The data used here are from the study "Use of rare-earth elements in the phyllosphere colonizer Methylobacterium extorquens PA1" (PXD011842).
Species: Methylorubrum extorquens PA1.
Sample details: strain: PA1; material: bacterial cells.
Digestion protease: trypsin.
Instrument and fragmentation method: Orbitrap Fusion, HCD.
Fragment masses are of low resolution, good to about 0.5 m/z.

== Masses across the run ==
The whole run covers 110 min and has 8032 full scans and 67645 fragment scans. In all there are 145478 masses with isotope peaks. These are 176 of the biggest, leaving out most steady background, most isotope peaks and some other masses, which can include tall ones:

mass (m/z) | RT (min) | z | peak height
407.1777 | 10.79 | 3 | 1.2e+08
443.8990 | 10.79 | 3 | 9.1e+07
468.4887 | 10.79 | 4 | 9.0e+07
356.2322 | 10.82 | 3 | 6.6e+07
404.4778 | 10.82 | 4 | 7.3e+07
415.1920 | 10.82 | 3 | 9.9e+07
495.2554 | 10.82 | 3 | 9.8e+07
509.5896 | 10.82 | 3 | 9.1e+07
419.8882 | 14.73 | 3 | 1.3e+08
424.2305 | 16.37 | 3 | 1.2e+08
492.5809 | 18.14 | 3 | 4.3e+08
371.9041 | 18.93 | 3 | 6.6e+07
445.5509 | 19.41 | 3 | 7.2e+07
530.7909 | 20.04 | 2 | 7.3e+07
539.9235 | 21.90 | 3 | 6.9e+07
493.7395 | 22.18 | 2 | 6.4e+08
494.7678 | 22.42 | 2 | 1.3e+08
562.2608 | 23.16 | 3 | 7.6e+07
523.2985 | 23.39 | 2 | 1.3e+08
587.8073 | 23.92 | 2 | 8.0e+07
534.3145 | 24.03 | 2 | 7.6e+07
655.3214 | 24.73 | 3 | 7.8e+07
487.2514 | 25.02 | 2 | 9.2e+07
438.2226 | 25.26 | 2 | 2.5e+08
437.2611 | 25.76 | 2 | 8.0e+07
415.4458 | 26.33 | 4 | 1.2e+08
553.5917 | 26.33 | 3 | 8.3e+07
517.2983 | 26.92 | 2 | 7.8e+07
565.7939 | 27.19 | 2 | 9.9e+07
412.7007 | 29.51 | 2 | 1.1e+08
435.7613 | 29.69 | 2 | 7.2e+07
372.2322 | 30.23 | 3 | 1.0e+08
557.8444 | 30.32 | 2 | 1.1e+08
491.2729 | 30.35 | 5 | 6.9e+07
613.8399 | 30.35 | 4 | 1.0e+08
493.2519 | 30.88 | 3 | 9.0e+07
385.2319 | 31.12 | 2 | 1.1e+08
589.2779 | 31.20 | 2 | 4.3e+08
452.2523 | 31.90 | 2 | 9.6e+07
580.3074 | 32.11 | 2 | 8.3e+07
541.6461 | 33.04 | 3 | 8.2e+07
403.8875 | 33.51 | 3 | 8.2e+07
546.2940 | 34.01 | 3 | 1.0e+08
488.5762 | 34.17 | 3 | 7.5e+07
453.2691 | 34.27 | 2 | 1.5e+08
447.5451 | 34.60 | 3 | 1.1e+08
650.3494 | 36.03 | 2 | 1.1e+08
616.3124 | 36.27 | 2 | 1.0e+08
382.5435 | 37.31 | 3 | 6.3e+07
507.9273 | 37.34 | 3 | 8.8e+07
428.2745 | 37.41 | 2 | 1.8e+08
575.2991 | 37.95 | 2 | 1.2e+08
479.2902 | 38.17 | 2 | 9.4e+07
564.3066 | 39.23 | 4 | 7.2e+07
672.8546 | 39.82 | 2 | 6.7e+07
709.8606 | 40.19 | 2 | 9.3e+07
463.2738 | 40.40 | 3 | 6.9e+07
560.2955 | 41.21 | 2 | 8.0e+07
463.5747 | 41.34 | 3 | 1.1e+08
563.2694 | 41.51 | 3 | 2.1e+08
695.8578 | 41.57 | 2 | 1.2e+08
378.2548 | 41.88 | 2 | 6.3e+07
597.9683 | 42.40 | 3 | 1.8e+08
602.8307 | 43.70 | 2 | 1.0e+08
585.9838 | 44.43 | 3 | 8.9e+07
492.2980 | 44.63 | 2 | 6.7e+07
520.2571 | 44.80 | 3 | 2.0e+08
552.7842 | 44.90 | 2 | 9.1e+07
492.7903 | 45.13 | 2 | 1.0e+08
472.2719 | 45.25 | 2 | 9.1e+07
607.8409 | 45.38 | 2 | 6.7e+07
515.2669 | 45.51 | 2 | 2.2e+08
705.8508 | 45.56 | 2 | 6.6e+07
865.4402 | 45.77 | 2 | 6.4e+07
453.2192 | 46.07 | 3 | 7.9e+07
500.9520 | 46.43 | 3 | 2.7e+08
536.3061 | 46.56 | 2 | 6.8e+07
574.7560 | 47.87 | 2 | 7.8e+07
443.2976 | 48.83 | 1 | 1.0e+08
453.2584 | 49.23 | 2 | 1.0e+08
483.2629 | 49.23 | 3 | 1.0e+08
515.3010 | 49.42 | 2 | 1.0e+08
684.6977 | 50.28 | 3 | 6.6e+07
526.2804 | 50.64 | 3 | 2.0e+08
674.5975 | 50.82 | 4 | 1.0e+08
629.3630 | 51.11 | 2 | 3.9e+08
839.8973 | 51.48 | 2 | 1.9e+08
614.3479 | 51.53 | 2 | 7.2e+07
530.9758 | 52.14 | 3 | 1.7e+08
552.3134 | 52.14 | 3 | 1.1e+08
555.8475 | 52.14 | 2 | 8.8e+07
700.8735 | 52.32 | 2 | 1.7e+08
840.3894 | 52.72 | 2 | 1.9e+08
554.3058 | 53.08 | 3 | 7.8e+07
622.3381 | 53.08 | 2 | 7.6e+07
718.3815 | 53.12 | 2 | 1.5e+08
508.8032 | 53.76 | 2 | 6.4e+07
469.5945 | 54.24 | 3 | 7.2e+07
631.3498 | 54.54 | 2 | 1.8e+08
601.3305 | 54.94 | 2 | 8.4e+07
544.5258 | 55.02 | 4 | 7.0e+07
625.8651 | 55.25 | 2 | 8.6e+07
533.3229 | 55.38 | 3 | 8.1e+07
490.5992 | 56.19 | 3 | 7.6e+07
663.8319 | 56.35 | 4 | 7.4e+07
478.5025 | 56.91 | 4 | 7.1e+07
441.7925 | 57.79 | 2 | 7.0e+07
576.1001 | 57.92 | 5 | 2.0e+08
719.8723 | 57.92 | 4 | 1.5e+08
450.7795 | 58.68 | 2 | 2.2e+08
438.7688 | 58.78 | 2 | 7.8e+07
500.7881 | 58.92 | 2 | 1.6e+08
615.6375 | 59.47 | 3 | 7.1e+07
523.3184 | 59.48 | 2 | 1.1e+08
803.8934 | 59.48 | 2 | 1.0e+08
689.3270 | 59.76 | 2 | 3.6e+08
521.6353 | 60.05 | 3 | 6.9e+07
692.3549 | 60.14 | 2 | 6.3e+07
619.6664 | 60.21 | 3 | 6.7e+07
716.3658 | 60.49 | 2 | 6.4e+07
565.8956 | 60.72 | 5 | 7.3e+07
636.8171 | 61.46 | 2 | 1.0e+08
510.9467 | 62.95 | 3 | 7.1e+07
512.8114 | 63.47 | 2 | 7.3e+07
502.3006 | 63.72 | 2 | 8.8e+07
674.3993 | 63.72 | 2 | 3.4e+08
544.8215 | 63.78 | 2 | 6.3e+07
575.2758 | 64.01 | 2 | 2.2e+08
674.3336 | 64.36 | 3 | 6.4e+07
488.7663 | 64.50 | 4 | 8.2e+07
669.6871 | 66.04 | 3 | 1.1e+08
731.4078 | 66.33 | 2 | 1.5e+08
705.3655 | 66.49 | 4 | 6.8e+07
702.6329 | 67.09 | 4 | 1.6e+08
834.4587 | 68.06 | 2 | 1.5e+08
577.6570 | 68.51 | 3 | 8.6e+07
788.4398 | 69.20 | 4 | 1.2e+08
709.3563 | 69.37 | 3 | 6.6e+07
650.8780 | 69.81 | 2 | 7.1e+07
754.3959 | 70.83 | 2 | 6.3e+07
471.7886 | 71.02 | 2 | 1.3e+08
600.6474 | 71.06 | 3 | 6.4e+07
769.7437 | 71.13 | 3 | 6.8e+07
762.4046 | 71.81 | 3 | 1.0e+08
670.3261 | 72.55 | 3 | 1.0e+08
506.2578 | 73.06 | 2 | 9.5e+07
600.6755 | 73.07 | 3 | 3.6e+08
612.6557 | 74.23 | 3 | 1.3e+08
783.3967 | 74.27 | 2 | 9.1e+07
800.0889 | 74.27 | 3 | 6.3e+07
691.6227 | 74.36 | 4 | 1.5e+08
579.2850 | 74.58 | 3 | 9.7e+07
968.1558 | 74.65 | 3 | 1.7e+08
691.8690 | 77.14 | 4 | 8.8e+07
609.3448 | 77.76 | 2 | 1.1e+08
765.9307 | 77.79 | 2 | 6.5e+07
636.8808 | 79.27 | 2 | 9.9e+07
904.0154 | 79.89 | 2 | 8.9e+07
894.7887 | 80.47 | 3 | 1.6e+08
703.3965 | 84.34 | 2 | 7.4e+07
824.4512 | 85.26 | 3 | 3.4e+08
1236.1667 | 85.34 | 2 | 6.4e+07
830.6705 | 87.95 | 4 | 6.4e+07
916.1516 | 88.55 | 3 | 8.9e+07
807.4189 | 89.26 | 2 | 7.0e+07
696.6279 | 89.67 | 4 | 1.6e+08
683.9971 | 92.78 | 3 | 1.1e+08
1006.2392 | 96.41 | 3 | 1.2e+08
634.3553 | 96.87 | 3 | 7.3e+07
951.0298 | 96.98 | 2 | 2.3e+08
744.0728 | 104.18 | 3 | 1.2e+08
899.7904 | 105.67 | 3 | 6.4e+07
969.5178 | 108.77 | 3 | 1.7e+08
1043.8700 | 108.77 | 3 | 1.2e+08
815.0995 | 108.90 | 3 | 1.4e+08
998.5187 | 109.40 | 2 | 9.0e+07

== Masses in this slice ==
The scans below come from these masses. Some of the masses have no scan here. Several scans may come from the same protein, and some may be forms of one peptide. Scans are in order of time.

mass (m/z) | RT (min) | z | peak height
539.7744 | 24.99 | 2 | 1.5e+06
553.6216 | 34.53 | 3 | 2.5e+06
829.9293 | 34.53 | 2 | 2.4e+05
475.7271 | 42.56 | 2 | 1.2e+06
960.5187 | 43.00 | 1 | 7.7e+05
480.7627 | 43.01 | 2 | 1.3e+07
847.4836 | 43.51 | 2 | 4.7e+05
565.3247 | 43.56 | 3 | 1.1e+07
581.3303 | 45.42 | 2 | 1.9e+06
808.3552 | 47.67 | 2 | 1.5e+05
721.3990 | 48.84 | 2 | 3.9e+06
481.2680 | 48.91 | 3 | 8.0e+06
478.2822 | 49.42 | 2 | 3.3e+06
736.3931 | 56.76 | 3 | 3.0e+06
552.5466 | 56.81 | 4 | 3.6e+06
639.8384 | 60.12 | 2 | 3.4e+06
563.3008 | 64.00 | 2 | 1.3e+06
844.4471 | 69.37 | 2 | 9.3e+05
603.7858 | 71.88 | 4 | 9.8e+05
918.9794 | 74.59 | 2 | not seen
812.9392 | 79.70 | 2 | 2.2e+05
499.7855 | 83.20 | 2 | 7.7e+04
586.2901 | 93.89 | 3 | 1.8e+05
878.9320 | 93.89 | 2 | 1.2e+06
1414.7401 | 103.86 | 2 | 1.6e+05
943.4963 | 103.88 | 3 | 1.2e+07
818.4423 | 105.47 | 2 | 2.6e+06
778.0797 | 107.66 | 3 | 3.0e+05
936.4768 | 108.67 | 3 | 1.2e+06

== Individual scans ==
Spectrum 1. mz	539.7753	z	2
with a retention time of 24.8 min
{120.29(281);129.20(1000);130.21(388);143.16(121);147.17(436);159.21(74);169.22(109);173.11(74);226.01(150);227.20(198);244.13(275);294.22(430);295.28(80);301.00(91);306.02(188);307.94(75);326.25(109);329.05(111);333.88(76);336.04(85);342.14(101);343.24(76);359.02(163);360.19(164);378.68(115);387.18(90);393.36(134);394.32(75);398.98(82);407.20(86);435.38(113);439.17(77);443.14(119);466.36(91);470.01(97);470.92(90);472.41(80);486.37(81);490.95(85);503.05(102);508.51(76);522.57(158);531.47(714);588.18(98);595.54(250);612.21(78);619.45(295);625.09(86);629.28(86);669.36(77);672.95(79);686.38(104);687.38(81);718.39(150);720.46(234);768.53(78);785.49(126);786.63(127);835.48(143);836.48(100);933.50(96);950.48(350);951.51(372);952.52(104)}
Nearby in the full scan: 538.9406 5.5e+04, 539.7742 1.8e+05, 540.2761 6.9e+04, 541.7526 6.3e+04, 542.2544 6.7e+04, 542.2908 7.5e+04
Proposed peptide: KDDTPEVFK, probability 99%
Protein: Adenylate kinase (adk, A9W4R9, Methylorubrum extorquens)
Peak annotations:
F immonium 120.29
y1-H2O+ 129.20
y1+ 147.17
b2-NH3+ 227.20
b2+ 244.13
y2+ 294.22
b3-NH3+ 342.14
b3+ 359.02
y3+ 393.36
b4-NH3+ 443.14
y5+ 619.45
b6-NH3+ 669.36
b6+ 686.38
y6+ 720.46
b7-NH3+ 768.53
b7+ 785.49
y7+ 835.48
y8-NH3+ 933.50
y8+ 950.48

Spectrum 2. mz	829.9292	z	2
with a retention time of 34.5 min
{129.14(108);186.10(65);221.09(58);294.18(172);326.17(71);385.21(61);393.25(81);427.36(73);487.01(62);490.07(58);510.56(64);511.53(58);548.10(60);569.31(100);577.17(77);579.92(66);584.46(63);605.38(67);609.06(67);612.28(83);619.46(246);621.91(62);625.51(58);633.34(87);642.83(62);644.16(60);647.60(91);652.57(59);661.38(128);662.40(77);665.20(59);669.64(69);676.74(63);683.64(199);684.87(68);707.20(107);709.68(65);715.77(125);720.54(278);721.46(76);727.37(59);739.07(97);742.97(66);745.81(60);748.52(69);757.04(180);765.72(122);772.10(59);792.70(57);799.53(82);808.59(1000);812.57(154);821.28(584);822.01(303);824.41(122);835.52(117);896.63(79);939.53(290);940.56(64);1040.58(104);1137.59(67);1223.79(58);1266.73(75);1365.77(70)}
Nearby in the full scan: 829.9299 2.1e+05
Relative to scan 1, this peptide measures about 580.31 Da heavier. Shared peaks include that scan's y2+, y3+, y5+, y6+ and y7+. Moved by the same mass: scan 1's b2+ to 824.41 (b7+ here), b3+ to 939.53 (b8+ here), b6+ to 1266.73 (b11+ here), b7+ to 1365.77 (b12+ here).
Proposed peptide: [+43.0058]-GQPVRKDDTPEVFK, probability 85%; alternatively none of these, probability 15%
Protein: Adenylate kinase (adk, A9W4R9, Methylorubrum extorquens)
Peak annotations:
y1-H2O+ 129.14
y2+ 294.18
b3+ 326.17
y3+ 393.25
b10++ 569.31
y5+ 619.46
b12++ 683.64
y12-H2O++ 707.20
y12++ 715.77
y6+ 720.54
y6+ isotope 721.46
b13++ 757.04
parent-H2O++ 821.28
b7+ 824.41
y7+ 835.52
b8+ 939.53
b8+ isotope 940.56
b9+ 1040.58
b10+ 1137.59
b11+ 1266.73
b12+ 1365.77

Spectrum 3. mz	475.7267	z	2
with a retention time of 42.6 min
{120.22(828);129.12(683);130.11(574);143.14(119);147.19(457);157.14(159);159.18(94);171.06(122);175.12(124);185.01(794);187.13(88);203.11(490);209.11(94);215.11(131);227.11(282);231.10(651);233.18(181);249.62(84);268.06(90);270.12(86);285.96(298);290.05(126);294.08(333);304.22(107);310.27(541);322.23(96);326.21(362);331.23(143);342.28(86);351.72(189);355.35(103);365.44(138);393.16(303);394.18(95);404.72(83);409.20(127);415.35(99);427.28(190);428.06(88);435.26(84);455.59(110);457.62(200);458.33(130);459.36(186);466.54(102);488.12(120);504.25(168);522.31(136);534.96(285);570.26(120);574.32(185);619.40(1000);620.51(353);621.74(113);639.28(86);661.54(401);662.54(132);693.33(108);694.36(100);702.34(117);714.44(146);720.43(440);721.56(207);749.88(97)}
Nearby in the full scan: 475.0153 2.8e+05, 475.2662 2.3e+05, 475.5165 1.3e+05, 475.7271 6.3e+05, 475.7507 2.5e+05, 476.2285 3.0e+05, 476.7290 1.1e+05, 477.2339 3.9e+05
Compared with scan 1, this peptide measures about 128.10 Da lighter. Recurring here: scan 1's y1+, y2+, y3+, y5+ and y6+. Shifted by that mass: scan 1's b3+ to 231.10 (b2+ here).
Proposed peptide: DDTPEVFK, probability 99%
Protein: Adenylate kinase (adk, A9W4R9, Methylorubrum extorquens)
Peak annotations:
F immonium 120.22
y1-H2O+ 129.12
y1+ 147.19
a2+ 203.11
b2+ 231.10
y2+ 294.08
a3+ 304.22
y5++ 310.27
y3+ 393.16
y3+ isotope 394.18
y4+ 522.31
y5+ 619.40
y5+ isotope 620.51
b6-H2O+ 639.28
y6+ 720.43
y6+ isotope 721.56

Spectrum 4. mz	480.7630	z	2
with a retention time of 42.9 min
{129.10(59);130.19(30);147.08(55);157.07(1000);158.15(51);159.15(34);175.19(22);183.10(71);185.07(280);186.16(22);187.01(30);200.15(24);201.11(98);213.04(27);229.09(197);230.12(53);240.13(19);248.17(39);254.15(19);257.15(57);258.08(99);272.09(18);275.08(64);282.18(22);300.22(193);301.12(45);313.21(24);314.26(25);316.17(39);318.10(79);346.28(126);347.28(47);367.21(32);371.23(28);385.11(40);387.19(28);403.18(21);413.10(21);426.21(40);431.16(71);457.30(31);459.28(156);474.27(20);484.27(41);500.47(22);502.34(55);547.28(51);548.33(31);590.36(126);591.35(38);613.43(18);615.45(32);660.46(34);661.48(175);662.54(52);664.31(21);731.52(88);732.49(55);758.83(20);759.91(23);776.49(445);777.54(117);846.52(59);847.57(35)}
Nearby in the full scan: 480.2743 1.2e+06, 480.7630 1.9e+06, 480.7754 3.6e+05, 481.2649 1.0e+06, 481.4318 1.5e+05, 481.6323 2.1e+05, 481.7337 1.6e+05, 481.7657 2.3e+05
Proposed peptide: ALDAMLAQK, probability 99%
Protein: Adenylate kinase (adk, A9W4R9, Methylorubrum extorquens)
Peak annotations:
y1-H2O+ 129.10
y1+ 147.08
a2+ 157.07
b2+ 185.07
y2-NH3+ 258.08
y2+ 275.08
b3-H2O+ 282.18
b3+ 300.22
y3+ 346.28
b4+ 371.23
y4+ 459.28
b5-H2O+ 484.27
b5+ 502.34
y5+ 590.36
y5+ isotope 591.35
b6+ 615.45
y6+ 661.48
y6+ isotope 662.54
y7+ 776.49
y7+ isotope 777.54

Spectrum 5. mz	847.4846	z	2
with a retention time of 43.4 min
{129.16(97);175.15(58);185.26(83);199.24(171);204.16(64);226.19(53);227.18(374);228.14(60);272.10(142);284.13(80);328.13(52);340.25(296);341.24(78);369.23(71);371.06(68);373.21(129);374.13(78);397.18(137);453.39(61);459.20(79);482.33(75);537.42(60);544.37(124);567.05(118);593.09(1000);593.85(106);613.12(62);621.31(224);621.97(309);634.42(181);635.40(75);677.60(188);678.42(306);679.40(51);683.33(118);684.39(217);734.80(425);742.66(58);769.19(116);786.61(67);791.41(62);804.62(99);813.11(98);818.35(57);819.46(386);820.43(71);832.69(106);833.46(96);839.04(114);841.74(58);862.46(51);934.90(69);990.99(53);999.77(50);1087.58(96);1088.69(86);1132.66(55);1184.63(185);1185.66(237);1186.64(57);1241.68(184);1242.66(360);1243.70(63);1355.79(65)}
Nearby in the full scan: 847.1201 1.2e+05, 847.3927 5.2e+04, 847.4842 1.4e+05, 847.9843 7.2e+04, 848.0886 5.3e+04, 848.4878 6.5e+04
Proposed peptide: IILLGPPGAGKGTQSER, probability 99%
Protein: Adenylate kinase (adk, A9W4R9, Methylorubrum extorquens)
Peak annotations:
y1+ 175.15
a2+ 199.24
b2+ 227.18
b3+ 340.25
y3-H2O+ 373.21
b4+ 453.39
a5+ 482.33
y11++ 544.37
y12++ 593.09
y13++ 621.31
y15++ 734.80
b9+ 832.69
y8+ 862.46
b11-H2O+ 999.77
y11+ 1087.58
y12+ 1184.63
y13+ 1241.68

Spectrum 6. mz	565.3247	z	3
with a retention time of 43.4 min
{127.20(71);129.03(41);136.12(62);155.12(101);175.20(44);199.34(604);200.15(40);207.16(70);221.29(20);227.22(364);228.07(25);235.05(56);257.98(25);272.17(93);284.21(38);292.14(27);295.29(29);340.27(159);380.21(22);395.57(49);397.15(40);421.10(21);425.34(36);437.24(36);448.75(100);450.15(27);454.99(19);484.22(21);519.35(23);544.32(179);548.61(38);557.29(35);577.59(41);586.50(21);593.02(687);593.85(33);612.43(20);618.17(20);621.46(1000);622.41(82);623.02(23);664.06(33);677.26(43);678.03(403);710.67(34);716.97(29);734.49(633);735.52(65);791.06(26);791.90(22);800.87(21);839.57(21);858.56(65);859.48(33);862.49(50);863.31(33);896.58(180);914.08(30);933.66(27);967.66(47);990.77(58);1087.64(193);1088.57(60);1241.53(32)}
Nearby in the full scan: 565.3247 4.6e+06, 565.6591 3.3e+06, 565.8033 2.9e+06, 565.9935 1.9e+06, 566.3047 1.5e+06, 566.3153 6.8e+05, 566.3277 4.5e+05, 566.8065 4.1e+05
Same neutral mass as scan 5, in a different charge state and at about the same time. Recurring here: that scan's b3+, y1+, y8+, y11+, y11++, y12++, y13++ and y15++.
Proposed peptide: IILLGPPGAGKGTQSER, probability 99%
Protein: Adenylate kinase (adk, A9W4R9, Methylorubrum extorquens)
Peak annotations:
y1+ 175.20
a2+ 199.34
b2+ 227.22
b3+ 340.27
a4+ 425.34
y4+ 519.35
y11++ 544.32
y12++ 593.02
y13++ 621.46
y14++ 678.03
y15++ 734.49
y16++ 791.06
y8+ 862.49
y8+ isotope 863.31
y9+ 933.66
y11+ 1087.64
y11+ isotope 1088.57

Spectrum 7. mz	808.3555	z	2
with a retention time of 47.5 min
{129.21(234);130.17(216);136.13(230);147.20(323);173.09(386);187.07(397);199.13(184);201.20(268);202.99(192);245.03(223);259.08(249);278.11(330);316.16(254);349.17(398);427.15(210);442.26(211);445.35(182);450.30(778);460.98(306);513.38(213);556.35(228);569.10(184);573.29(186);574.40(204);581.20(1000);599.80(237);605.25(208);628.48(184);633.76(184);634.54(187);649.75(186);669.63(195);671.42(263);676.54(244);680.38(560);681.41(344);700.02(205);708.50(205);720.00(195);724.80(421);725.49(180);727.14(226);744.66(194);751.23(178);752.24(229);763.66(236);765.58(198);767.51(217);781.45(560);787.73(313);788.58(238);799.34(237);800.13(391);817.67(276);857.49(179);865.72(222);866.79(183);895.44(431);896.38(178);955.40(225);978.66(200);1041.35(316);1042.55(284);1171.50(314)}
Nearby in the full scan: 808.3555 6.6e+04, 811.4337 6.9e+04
Proposed peptide: ISDEEM[+15.9949]NTVMTAMK, probability 99%
Protein: STAS/SEC14 domain-containing protein (BK022_08725, A0A1S1P1V3, Methylorubrum extorquens)
Peak annotations:
y1-H2O+ 129.21
y1+ 147.20
a2+ 173.09
b2+ 201.20
y2+ 278.11
b3+ 316.16
y3+ 349.17
b4-H2O+ 427.15
b4+ 445.35
y4+ 450.30
b5+ 574.40
y5+ 581.20
y6+ 680.38
y12++ 708.50
y7+ 781.45
parent-H2O++ 799.34
y8+ 895.44
y8+ isotope 896.38
y10+ 1171.50

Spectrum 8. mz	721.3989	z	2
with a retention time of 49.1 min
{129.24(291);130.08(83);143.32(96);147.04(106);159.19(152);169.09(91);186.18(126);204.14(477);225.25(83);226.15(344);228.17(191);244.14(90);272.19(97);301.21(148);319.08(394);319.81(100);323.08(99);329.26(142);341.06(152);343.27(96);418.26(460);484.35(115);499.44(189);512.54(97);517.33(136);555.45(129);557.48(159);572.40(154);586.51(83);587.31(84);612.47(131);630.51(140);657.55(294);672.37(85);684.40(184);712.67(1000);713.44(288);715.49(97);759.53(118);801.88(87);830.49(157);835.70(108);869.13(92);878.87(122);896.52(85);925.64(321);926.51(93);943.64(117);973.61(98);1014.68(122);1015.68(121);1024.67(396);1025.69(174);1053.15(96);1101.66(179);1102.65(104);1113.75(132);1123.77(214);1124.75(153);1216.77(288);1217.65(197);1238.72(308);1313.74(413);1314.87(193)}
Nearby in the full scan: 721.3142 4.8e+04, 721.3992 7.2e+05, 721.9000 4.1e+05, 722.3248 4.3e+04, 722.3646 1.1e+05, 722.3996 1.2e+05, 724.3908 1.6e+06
Proposed peptide: KPDSAIAEIVVDGK, probability 99%
Protein: STAS/SEC14 domain-containing protein (BK022_08725, A0A1S1P1V3, Methylorubrum extorquens)
Peak annotations:
y1-H2O+ 129.24
y1+ 147.04
y2-H2O+ 186.18
y2+ 204.14
b2+ 226.15
y3-H2O+ 301.21
y3+ 319.08
y4+ 418.26
y5+ 517.33
b6+ 612.47
y6+ 630.51
y13++ 657.55
parent-H2O++ 712.67
y7+ 759.53
y8+ 830.49
b9+ 925.64
b9+ isotope 926.51
y9+ 943.64
y10+ 1014.68
b10+ 1024.67
b10+ isotope 1025.69
y11+ 1101.66
y11+ isotope 1102.65
b11+ 1123.77
b11+ isotope 1124.75
y12+ 1216.77
y12+ isotope 1217.65
b12+ 1238.72
y13+ 1313.74
y13+ isotope 1314.87

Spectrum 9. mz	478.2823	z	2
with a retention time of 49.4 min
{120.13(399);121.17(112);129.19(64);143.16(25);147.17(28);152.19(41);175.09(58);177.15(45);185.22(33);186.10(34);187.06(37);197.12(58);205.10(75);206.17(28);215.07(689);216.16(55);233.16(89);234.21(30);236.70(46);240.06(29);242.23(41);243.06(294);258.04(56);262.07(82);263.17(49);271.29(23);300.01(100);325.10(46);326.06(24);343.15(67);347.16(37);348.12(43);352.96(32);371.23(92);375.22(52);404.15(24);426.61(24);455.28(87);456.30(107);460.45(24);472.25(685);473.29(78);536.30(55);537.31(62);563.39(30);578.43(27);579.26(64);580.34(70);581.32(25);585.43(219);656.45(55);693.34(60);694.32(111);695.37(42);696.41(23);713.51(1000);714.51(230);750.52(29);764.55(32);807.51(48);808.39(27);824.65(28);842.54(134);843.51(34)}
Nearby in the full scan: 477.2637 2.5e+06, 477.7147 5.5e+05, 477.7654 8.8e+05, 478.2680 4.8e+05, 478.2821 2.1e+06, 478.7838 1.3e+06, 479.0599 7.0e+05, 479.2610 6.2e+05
Proposed peptide: LEGALPSLR, probability 50%; alternatively IEGALPSLR, probability 50%
These differ only by I and L, which have the same mass.
Protein: tRNA (guanine-N(7)-)-methyltransferase (trmB, A0A2N9ANV7, Methylorubrum extorquens)
Peak annotations (best match):
y1+ 175.09
a2+ 215.07
b2+ 243.06
b3+ 300.01
b4+ 371.23
y3+ 375.22
y4-NH3+ 455.28
a5+ 456.30
y4+ 472.25
y4+ isotope 473.29
b6-H2O+ 563.39
y5+ 585.43
y6+ 656.45
y7+ 713.51
y7+ isotope 714.51
y8+ 842.54
y8+ isotope 843.51

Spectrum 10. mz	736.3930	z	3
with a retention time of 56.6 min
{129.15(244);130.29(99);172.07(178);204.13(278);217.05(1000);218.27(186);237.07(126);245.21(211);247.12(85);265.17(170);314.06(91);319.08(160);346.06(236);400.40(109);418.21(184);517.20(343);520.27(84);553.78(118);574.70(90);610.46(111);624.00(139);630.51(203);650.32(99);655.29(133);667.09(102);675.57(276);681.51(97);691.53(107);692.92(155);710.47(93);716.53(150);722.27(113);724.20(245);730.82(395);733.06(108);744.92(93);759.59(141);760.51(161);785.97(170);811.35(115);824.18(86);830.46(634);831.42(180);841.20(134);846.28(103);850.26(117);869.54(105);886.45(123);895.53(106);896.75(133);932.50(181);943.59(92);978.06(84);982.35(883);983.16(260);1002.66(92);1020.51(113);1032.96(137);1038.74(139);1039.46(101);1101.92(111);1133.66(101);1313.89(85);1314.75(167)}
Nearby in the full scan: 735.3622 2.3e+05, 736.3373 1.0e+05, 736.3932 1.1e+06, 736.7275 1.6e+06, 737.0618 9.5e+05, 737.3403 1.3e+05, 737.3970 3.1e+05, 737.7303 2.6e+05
Compared with scan 8, the neutral mass is about 765.37 Da heavier. The peaks in common include that scan's y2+, y3+, y4+, y5+, y7+, y8+ and y9+.
Proposed peptide: MLTYEKKPDSAIAEIVVDGK, probability 99%
Protein: STAS/SEC14 domain-containing protein (BK022_08725, A0A1S1P1V3, Methylorubrum extorquens)
Peak annotations:
y1-H2O+ 129.15
y2+ 204.13
a2+ 217.05
b2+ 245.21
y3+ 319.08
b3+ 346.06
y4+ 418.21
y5+ 517.20
b9++ 553.78
b11-H2O++ 624.00
y6+ or b17+++ 630.51
y18+++ 655.29
y19+++ 692.92
parent-H2O+++ 730.82
y7+ 759.59
y8+ 830.46
y8+ isotope 831.42
b15++ 846.28
y16++ 850.26
b16++ 895.53
y9+ 943.59
y18++ 982.35
b18++ 1002.66
y19++ 1038.74

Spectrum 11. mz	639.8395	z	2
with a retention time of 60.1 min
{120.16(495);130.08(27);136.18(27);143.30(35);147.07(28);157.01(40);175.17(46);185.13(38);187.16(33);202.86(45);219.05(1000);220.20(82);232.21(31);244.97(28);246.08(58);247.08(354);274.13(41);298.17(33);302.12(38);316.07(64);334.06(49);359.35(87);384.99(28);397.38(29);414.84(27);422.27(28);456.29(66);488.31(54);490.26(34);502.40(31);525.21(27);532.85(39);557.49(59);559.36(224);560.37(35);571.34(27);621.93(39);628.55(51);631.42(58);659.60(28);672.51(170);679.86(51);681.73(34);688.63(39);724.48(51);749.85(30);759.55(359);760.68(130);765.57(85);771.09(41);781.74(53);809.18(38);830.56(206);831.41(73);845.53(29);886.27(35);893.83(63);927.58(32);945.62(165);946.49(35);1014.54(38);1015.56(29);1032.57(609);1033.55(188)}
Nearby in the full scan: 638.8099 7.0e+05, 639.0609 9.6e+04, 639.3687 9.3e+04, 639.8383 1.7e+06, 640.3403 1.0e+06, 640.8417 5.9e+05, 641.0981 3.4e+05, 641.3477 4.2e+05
Proposed peptide: FVSDASLAEIAR, probability 99%
Protein: tRNA (guanine-N(7)-)-methyltransferase (trmB, A0A2N9ANV7, Methylorubrum extorquens)
Peak annotations:
y1+ 175.17
a2+ 219.05
y2+ 246.08
b2+ 247.08
b3-H2O+ 316.07
y3+ 359.35
y4+ 488.31
b5-H2O+ 502.40
y5+ 559.36
y5+ isotope 560.37
y6+ 672.51
y7+ 759.55
y7+ isotope 760.68
y8+ 830.56
y8+ isotope 831.41
y9-H2O+ 927.58
y9+ 945.62
y9+ isotope 946.49
y10-H2O+ 1014.54
y10+ 1032.57

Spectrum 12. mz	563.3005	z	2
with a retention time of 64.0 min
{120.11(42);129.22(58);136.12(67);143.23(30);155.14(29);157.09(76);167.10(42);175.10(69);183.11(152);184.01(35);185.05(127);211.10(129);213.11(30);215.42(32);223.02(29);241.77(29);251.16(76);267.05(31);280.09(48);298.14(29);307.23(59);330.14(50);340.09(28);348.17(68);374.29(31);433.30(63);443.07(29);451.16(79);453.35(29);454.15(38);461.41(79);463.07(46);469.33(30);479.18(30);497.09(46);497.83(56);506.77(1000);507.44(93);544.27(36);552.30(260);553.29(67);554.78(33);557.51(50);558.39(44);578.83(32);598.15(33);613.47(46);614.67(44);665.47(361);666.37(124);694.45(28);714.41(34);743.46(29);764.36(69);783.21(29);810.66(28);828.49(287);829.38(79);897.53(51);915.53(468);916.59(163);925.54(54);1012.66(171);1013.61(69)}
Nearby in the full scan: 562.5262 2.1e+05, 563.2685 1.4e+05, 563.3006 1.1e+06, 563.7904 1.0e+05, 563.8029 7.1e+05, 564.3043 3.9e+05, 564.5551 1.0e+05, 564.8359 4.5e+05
Proposed peptide: LPSYLTFER, probability 99%
Protein: tRNA (guanine-N(7)-)-methyltransferase (trmB, A0A2N9ANV7, Methylorubrum extorquens)
Peak annotations:
F immonium 120.11
Y immonium 136.12
y1-H2O+ 157.09
y1+ 175.10
a2+ 183.11
b2+ 211.10
b3-H2O+ 280.09
b3+ 298.14
y3+ 451.16
b4+ 461.41
y8++ 506.77
y4+ 552.30
y4+ isotope 553.29
y5+ 665.47
y5+ isotope 666.37
y6+ 828.49
y6+ isotope 829.38
y7-H2O+ 897.53
y7+ 915.53
y7+ isotope 916.59
y8+ 1012.66
y8+ isotope 1013.61

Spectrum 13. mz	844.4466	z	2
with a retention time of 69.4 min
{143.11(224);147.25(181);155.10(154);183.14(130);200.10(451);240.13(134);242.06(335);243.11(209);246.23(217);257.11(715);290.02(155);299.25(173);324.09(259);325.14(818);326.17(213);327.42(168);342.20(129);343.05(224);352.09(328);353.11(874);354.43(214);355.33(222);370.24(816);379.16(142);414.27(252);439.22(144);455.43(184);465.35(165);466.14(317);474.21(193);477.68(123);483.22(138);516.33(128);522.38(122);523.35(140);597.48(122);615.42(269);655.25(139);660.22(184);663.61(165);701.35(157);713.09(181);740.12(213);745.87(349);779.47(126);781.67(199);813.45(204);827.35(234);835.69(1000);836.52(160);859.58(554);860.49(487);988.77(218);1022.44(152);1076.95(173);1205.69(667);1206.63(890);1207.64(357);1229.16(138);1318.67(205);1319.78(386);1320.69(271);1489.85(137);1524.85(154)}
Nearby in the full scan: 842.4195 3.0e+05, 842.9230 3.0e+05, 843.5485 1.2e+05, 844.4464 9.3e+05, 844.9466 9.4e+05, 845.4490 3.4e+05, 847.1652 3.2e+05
Proposed peptide: QAGIIGC[+57.0215]EPFVNGVVK, probability 99%
Protein: tRNA (guanine-N(7)-)-methyltransferase (trmB, A0A2N9ANV7, Methylorubrum extorquens)
Peak annotations:
y1+ 147.25
b2-NH3+ 183.14
b2+ 200.10
b3-NH3+ 240.13
y2+ 246.23
b3+ 257.11
a4+ 342.20
b4+ 370.24
a5+ 455.43
b5-H2O+ 465.35
b5+ 483.22
y5+ 516.33
b6-H2O+ 522.38
b6-NH3+ 523.35
y6-H2O+ 597.48
y6+ 615.42
parent-H2O++ 835.69
y8+ 859.58
y11+ 1205.69
y12+ 1318.67
b15-NH3+ 1524.85

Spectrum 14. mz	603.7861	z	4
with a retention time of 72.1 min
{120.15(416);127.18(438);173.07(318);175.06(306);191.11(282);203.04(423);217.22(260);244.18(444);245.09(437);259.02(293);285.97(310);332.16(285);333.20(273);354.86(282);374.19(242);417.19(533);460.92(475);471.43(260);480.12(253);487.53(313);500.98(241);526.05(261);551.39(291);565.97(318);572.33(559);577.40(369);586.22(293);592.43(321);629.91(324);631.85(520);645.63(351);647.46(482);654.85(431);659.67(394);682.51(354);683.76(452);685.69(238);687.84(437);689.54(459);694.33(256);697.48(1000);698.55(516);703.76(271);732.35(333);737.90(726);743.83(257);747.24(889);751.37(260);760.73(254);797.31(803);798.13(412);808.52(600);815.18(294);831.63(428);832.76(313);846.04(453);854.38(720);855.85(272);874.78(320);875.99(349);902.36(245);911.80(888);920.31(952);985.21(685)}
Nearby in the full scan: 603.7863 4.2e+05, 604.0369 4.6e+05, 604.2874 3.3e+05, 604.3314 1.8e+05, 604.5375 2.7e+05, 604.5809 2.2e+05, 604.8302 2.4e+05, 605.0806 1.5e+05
Proposed peptide: ISDEEMNTVMTAMKADLDKGGR, probability 99%
Protein: STAS/SEC14 domain-containing protein (BK022_08725, A0A1S1P1V3, Methylorubrum extorquens)
Peak annotations:
a2+ 173.07
y1+ 175.06
y4+ 417.19
y12++ 631.85
y13++ 697.48
y14++ 747.24
y15++ 797.31
y8+ 831.63
y16++ 854.38
b8-H2O+ 902.36
b8+ or y17++ 920.31

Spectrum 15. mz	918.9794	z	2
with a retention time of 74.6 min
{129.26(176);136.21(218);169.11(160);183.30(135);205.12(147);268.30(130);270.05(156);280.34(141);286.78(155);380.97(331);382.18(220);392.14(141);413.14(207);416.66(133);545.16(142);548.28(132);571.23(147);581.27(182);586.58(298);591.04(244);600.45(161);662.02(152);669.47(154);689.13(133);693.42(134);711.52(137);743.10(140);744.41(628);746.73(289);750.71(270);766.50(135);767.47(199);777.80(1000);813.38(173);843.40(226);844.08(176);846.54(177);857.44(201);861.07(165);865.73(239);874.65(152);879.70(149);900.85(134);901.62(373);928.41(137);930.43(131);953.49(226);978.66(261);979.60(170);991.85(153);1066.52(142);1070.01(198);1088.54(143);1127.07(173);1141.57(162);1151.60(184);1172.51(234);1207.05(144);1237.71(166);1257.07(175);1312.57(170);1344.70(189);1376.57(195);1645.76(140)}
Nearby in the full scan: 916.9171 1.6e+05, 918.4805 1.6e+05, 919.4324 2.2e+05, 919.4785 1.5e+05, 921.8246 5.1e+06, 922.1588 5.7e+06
Proposed peptide: [-17.0265]-QTAPLSDYYAGTGLLRK, probability 99%
Protein: Adenylate kinase (adk, A9W4R9, Methylorubrum extorquens)
Peak annotations:
Y immonium 136.21
b4+ 380.97
y10++ 571.23
b6+ 581.27
y5+ 586.58
y6-H2O+ 669.47
y7+ 744.41
y14++ 777.80
y9+ 978.66
y9+ isotope 979.60
y10+ 1141.57

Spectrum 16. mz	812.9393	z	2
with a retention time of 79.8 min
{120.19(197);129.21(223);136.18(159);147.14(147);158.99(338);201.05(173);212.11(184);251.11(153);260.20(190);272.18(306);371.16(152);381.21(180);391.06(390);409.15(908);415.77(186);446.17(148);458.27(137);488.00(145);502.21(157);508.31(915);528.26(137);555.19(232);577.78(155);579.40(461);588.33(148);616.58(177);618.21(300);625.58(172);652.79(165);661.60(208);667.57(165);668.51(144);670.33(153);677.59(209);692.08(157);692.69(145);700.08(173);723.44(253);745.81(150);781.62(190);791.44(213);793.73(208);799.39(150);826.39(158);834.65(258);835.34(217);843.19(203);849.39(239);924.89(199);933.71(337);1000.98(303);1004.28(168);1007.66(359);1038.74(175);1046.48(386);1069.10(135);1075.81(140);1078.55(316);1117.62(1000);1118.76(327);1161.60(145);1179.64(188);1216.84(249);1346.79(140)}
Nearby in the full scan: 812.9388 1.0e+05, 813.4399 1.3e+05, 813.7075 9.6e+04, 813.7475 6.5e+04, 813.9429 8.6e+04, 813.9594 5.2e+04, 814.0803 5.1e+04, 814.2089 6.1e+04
Proposed peptide: [+27.9949]-GVSHVALVTDATWLK, probability 85%; alternatively none of these, probability 15%
Protein: STAS/SEC14 domain-containing protein (BK022_08725, A0A1S1P1V3, Methylorubrum extorquens)
Peak annotations:
y1-H2O+ 129.21
y1+ 147.14
W immonium 158.99
y2+ 260.20
b3+ 272.18
a4+ 381.21
b4-H2O+ 391.06
b4+ 409.15
y3+ 446.17
b5+ 508.31
b6+ 579.40
y5+ 618.21
y12++ 677.59
b8+ 791.44
y7+ 834.65
y8+ 933.71
b10+ 1007.66
y9+ 1046.48
b11+ 1078.55
y10+ 1117.62
y10+ isotope 1118.76
b12-H2O+ 1161.60
b12+ 1179.64
y11+ 1216.84

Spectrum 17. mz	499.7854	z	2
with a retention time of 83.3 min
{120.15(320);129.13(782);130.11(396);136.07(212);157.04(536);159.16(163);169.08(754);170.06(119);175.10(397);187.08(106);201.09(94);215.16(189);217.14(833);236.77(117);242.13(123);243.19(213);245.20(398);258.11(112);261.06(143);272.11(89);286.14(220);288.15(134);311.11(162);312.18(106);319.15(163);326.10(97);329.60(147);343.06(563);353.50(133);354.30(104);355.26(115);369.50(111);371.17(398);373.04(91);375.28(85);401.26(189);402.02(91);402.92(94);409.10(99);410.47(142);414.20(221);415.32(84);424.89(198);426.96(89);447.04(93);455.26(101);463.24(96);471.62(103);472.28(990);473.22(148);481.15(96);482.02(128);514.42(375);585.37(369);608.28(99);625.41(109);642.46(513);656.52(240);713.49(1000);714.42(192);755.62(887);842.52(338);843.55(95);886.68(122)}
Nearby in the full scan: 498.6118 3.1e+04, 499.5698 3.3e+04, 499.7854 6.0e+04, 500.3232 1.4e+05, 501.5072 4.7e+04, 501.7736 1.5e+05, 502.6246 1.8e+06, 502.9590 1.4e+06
Proposed peptide: [+43.0058]-LEGALPSLR, probability 45%; alternatively [+43.0058]-IEGALPSLR, probability 45%
These differ only by I and L, which have the same mass.
Protein: tRNA (guanine-N(7)-)-methyltransferase (trmB, A0A2N9ANV7, Methylorubrum extorquens)
Peak annotations (best match):
a1+ 129.13
b1+ 157.04
y1+ 175.10
y4++ 236.77
a2+ 258.11
b2+ 286.14
y2+ 288.15
b3+ 343.06
y3+ 375.28
b4+ 414.20
b4+ isotope 415.32
y4-NH3+ 455.26
y4+ 472.28
y4+ isotope 473.22
y5+ 585.37
y6+ 656.52
y7+ 713.49
y7+ isotope 714.42
y8+ 842.52
y8+ isotope 843.55

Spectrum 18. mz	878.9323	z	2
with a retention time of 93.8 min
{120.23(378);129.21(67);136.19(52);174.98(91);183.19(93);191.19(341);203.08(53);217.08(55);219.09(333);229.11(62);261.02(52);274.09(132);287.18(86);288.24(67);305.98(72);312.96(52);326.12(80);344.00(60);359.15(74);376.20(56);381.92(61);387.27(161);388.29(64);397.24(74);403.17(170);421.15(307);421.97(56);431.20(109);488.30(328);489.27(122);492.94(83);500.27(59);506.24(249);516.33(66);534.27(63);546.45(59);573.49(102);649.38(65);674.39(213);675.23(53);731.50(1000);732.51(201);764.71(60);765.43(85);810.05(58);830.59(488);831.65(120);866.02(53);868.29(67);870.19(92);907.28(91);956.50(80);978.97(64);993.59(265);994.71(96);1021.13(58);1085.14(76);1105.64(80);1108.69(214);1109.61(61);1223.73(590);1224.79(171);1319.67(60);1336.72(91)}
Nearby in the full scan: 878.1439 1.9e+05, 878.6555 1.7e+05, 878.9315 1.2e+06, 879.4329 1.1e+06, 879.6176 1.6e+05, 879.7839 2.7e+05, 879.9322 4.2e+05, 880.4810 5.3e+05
Proposed peptide: FASDIDDYVGWTLVR, probability 99%
Protein: tRNA (guanine-N(7)-)-methyltransferase (trmB, A0A2N9ANV7, Methylorubrum extorquens)
Peak annotations:
Y immonium 136.19
y1+ 174.98
a2+ 191.19
b2+ 219.09
y2+ 274.09
y3+ 387.27
b4-H2O+ 403.17
b4+ 421.15
b4+ isotope 421.97
y4+ 488.30
y4+ isotope 489.27
a5+ 506.24
b5-H2O+ 516.33
b5+ 534.27
b6+ 649.38
y5+ 674.39
y5+ isotope 675.23
y6+ 731.50
y6+ isotope 732.51
y7+ 830.59
y7+ isotope 831.65
parent-H2O++ 870.19
y8+ 993.59
y8+ isotope 994.71
y9+ 1108.69
y9+ isotope 1109.61
y10+ 1223.73
y10+ isotope 1224.79
y11-NH3+ 1319.67
y11+ 1336.72

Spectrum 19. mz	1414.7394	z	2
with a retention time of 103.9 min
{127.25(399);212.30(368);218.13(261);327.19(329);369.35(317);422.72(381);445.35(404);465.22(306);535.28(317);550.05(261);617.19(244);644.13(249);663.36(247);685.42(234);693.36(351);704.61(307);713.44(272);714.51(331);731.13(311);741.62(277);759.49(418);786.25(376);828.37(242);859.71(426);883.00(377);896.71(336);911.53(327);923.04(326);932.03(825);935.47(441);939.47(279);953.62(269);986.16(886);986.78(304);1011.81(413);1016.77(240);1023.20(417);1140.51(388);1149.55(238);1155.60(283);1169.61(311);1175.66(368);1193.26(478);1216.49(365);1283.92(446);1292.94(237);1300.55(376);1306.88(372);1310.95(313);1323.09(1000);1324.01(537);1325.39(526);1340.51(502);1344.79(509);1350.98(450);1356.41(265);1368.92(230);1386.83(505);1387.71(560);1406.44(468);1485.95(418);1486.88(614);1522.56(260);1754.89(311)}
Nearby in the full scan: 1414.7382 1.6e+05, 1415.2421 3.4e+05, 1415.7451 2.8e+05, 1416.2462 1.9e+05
Proposed peptide: AIMESGGLVSDAIVVGIVADRIEEADAK, probability 90%
Protein: Adenylate kinase (adk, A9W4R9, Methylorubrum extorquens)
Peak annotations:
y2+ 218.13
b4+ 445.35
b8-H2O+ 741.62
b8+ 759.49
y19++ 986.16
y23++ 1149.55
y11+ 1216.49
y26++ 1323.09
y13-H2O+ 1368.92
y13+ 1386.83
y14+ 1485.95

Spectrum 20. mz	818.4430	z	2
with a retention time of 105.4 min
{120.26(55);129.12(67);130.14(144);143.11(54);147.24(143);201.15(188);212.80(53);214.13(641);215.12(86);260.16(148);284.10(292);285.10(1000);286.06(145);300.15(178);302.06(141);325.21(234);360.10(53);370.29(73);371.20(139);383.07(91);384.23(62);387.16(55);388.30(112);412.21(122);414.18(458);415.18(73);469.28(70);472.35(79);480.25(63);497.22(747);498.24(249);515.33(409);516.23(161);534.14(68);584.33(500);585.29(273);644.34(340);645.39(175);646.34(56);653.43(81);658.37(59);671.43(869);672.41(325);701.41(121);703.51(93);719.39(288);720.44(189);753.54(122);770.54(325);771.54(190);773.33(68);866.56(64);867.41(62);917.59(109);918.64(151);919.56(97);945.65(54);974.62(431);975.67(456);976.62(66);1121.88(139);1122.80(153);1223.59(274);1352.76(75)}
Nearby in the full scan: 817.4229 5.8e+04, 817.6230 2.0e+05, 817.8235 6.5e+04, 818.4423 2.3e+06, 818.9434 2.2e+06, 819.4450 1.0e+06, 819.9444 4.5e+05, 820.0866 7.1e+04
Proposed peptide: [+43.0058]-AVAETFGFVSPVQIK, probability 90%
Protein: STAS/SEC14 domain-containing protein (BK022_08725, A0A1S1P1V3, Methylorubrum extorquens)
Peak annotations:
F immonium 120.26
y1-H2O+ 129.12
y1-NH3+ 130.14
y1+ 147.24
b2+ 214.13
y2+ 260.16
b3+ 285.10
y3-H2O+ 370.29
y3-NH3+ 371.20
y3+ 388.30
b4+ 414.18
b4+ isotope 415.18
y4-H2O+ 469.28
b5-H2O+ 497.22
b5-H2O+ isotope 498.24
b5+ 515.33
b5+ isotope 516.23
y5+ 584.33
b6-H2O+ 644.34
b6-H2O+ isotope 645.39
y6-H2O+ 653.43
y6+ 671.43
y6+ isotope 672.41
b7-H2O+ 701.41
b7+ 719.39
y7-NH3+ 753.54
y7+ 770.54
y7+ isotope 771.54
b8+ 866.56
y8+ 917.59
y9+ 974.62

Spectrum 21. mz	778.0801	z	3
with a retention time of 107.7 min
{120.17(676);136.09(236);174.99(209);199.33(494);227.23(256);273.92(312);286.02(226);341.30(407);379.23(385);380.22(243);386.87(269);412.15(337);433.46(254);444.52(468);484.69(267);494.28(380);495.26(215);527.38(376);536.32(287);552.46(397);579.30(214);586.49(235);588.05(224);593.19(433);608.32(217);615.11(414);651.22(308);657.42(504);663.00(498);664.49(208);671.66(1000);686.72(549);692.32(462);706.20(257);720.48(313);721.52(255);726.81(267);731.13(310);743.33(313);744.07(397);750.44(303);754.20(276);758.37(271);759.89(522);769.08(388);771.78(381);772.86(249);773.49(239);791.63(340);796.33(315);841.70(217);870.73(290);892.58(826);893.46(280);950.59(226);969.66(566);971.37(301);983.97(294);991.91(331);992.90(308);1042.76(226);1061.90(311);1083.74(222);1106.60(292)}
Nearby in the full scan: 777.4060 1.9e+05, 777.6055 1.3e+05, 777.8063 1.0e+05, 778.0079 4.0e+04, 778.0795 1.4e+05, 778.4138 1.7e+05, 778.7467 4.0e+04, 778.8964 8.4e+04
Proposed peptide: IDGMKPIDVVTGDVTALLDGFR, probability 99%
Protein: Adenylate kinase (adk, A9W4R9, Methylorubrum extorquens)
Peak annotations:
F immonium 120.17
y1+ 174.99
y3+ 379.23
y4+ 494.28
b13++ 671.66
y6+ 720.48
b15++ 771.78
y7-H2O+ 773.49
y7+ 791.63
b8+ 870.73
y8+ 892.58
y8+ isotope 893.46
b9+ 969.66
y10+ 1106.60

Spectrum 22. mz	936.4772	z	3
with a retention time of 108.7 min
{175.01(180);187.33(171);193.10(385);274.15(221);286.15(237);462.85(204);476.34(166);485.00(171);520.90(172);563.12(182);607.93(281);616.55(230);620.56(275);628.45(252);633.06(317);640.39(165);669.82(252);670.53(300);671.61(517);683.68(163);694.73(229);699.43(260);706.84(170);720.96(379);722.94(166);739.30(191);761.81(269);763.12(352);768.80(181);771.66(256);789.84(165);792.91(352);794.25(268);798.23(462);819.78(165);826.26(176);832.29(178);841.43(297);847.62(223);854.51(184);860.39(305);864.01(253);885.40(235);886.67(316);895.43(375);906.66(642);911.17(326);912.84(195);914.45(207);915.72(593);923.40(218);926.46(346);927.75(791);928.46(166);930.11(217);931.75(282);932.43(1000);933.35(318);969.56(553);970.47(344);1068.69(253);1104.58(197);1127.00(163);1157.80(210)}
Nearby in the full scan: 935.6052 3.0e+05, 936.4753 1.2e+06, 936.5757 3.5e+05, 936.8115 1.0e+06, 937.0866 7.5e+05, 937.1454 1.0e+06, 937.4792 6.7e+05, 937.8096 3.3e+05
Relative to scan 21, the neutral mass is about 475.19 Da heavier. The peaks in common include that scan's b13++ and b15++. Shifted by that mass: scan 21's y3+ to 854.51 (y8+ here).
Proposed peptide: IDGMKPIDVVTGDVTALLDGFRETASS, probability 90%
Protein: Adenylate kinase (adk, A9W4R9, Methylorubrum extorquens)
Peak annotations:
y2+ 193.10
b3+ 286.15
b13++ 671.61
b14++ 720.96
b15++ 771.66
y23+++ or b16-H2O++ 798.23
y8+ 854.51
b18-H2O++ or y18-H2O++ 911.17
b10+ 1068.69
b22++ 1157.80

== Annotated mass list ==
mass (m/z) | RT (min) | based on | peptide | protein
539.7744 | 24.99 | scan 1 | KDDTPEVFK | adk
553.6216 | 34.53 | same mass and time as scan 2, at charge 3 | [+43.0058]-GQPVRKDDTPEVFK | adk
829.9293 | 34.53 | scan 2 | [+43.0058]-GQPVRKDDTPEVFK | adk
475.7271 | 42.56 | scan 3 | DDTPEVFK | adk
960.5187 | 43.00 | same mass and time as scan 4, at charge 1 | ALDAMLAQK | adk
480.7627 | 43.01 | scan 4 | ALDAMLAQK | adk
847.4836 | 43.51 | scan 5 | IILLGPPGAGKGTQSER | adk
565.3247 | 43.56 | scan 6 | IILLGPPGAGKGTQSER | adk
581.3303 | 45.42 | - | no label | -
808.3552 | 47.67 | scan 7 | ISDEEM[+15.9949]NTVMTAMK | STAS/SEC14 domain-containing protein (A0A1S1P1V3)
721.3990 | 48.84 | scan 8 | KPDSAIAEIVVDGK | STAS/SEC14 domain-containing protein (A0A1S1P1V3)
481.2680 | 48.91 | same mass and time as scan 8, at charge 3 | KPDSAIAEIVVDGK | STAS/SEC14 domain-containing protein (A0A1S1P1V3)
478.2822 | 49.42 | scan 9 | LEGALPSLR (I or L uncertain) | trmB
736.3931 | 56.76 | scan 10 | MLTYEKKPDSAIAEIVVDGK | STAS/SEC14 domain-containing protein (A0A1S1P1V3)
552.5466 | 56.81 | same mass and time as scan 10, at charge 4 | MLTYEKKPDSAIAEIVVDGK | STAS/SEC14 domain-containing protein (A0A1S1P1V3)
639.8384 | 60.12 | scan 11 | FVSDASLAEIAR | trmB
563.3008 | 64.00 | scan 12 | LPSYLTFER | trmB
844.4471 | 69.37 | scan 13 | QAGIIGC[+57.0215]EPFVNGVVK | trmB
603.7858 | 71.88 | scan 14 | ISDEEMNTVMTAMKADLDKGGR | STAS/SEC14 domain-containing protein (A0A1S1P1V3)
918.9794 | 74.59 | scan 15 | [-17.0265]-QTAPLSDYYAGTGLLRK | adk
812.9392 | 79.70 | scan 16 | [+27.9949]-GVSHVALVTDATWLK | STAS/SEC14 domain-containing protein (A0A1S1P1V3)
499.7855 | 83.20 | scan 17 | [+43.0058]-LEGALPSLR (I or L uncertain) | trmB
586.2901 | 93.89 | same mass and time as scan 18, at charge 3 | FASDIDDYVGWTLVR | trmB
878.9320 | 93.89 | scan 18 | FASDIDDYVGWTLVR | trmB
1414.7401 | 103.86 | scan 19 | AIMESGGLVSDAIVVGIVADRIEEADAK | adk
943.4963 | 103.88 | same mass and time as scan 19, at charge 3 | AIMESGGLVSDAIVVGIVADRIEEADAK | adk
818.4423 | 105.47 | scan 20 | [+43.0058]-AVAETFGFVSPVQIK | STAS/SEC14 domain-containing protein (A0A1S1P1V3)
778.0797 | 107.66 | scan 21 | IDGMKPIDVVTGDVTALLDGFR | adk
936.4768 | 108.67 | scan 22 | IDGMKPIDVVTGDVTALLDGFRETASS | adk

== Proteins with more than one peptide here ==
- Scans 1, 2, 3, 4, 5, 6, 15, 19, 21 and 22: 9 peptides of Adenylate kinase (adk, A9W4R9, Methylorubrum extorquens). These scans cover residues 3-19, 51-78, 95-103, 135-148 and 157-200 of its 200 residues.
- Scans 7, 8, 10, 14, 16 and 20: 6 peptides of STAS/SEC14 domain-containing protein (BK022_08725, A0A1S1P1V3, Methylorubrum extorquens). These scans cover residues 1-42 and 73-102 of its 120 residues.
- Scans 9, 11, 12, 13, 17 and 18: 5 peptides of tRNA (guanine-N(7)-)-methyltransferase (trmB, A0A2N9ANV7, Methylorubrum extorquens). These scans cover residues 39-47, 91-106, 159-170, 180-194 and 233-241 of its 245 residues.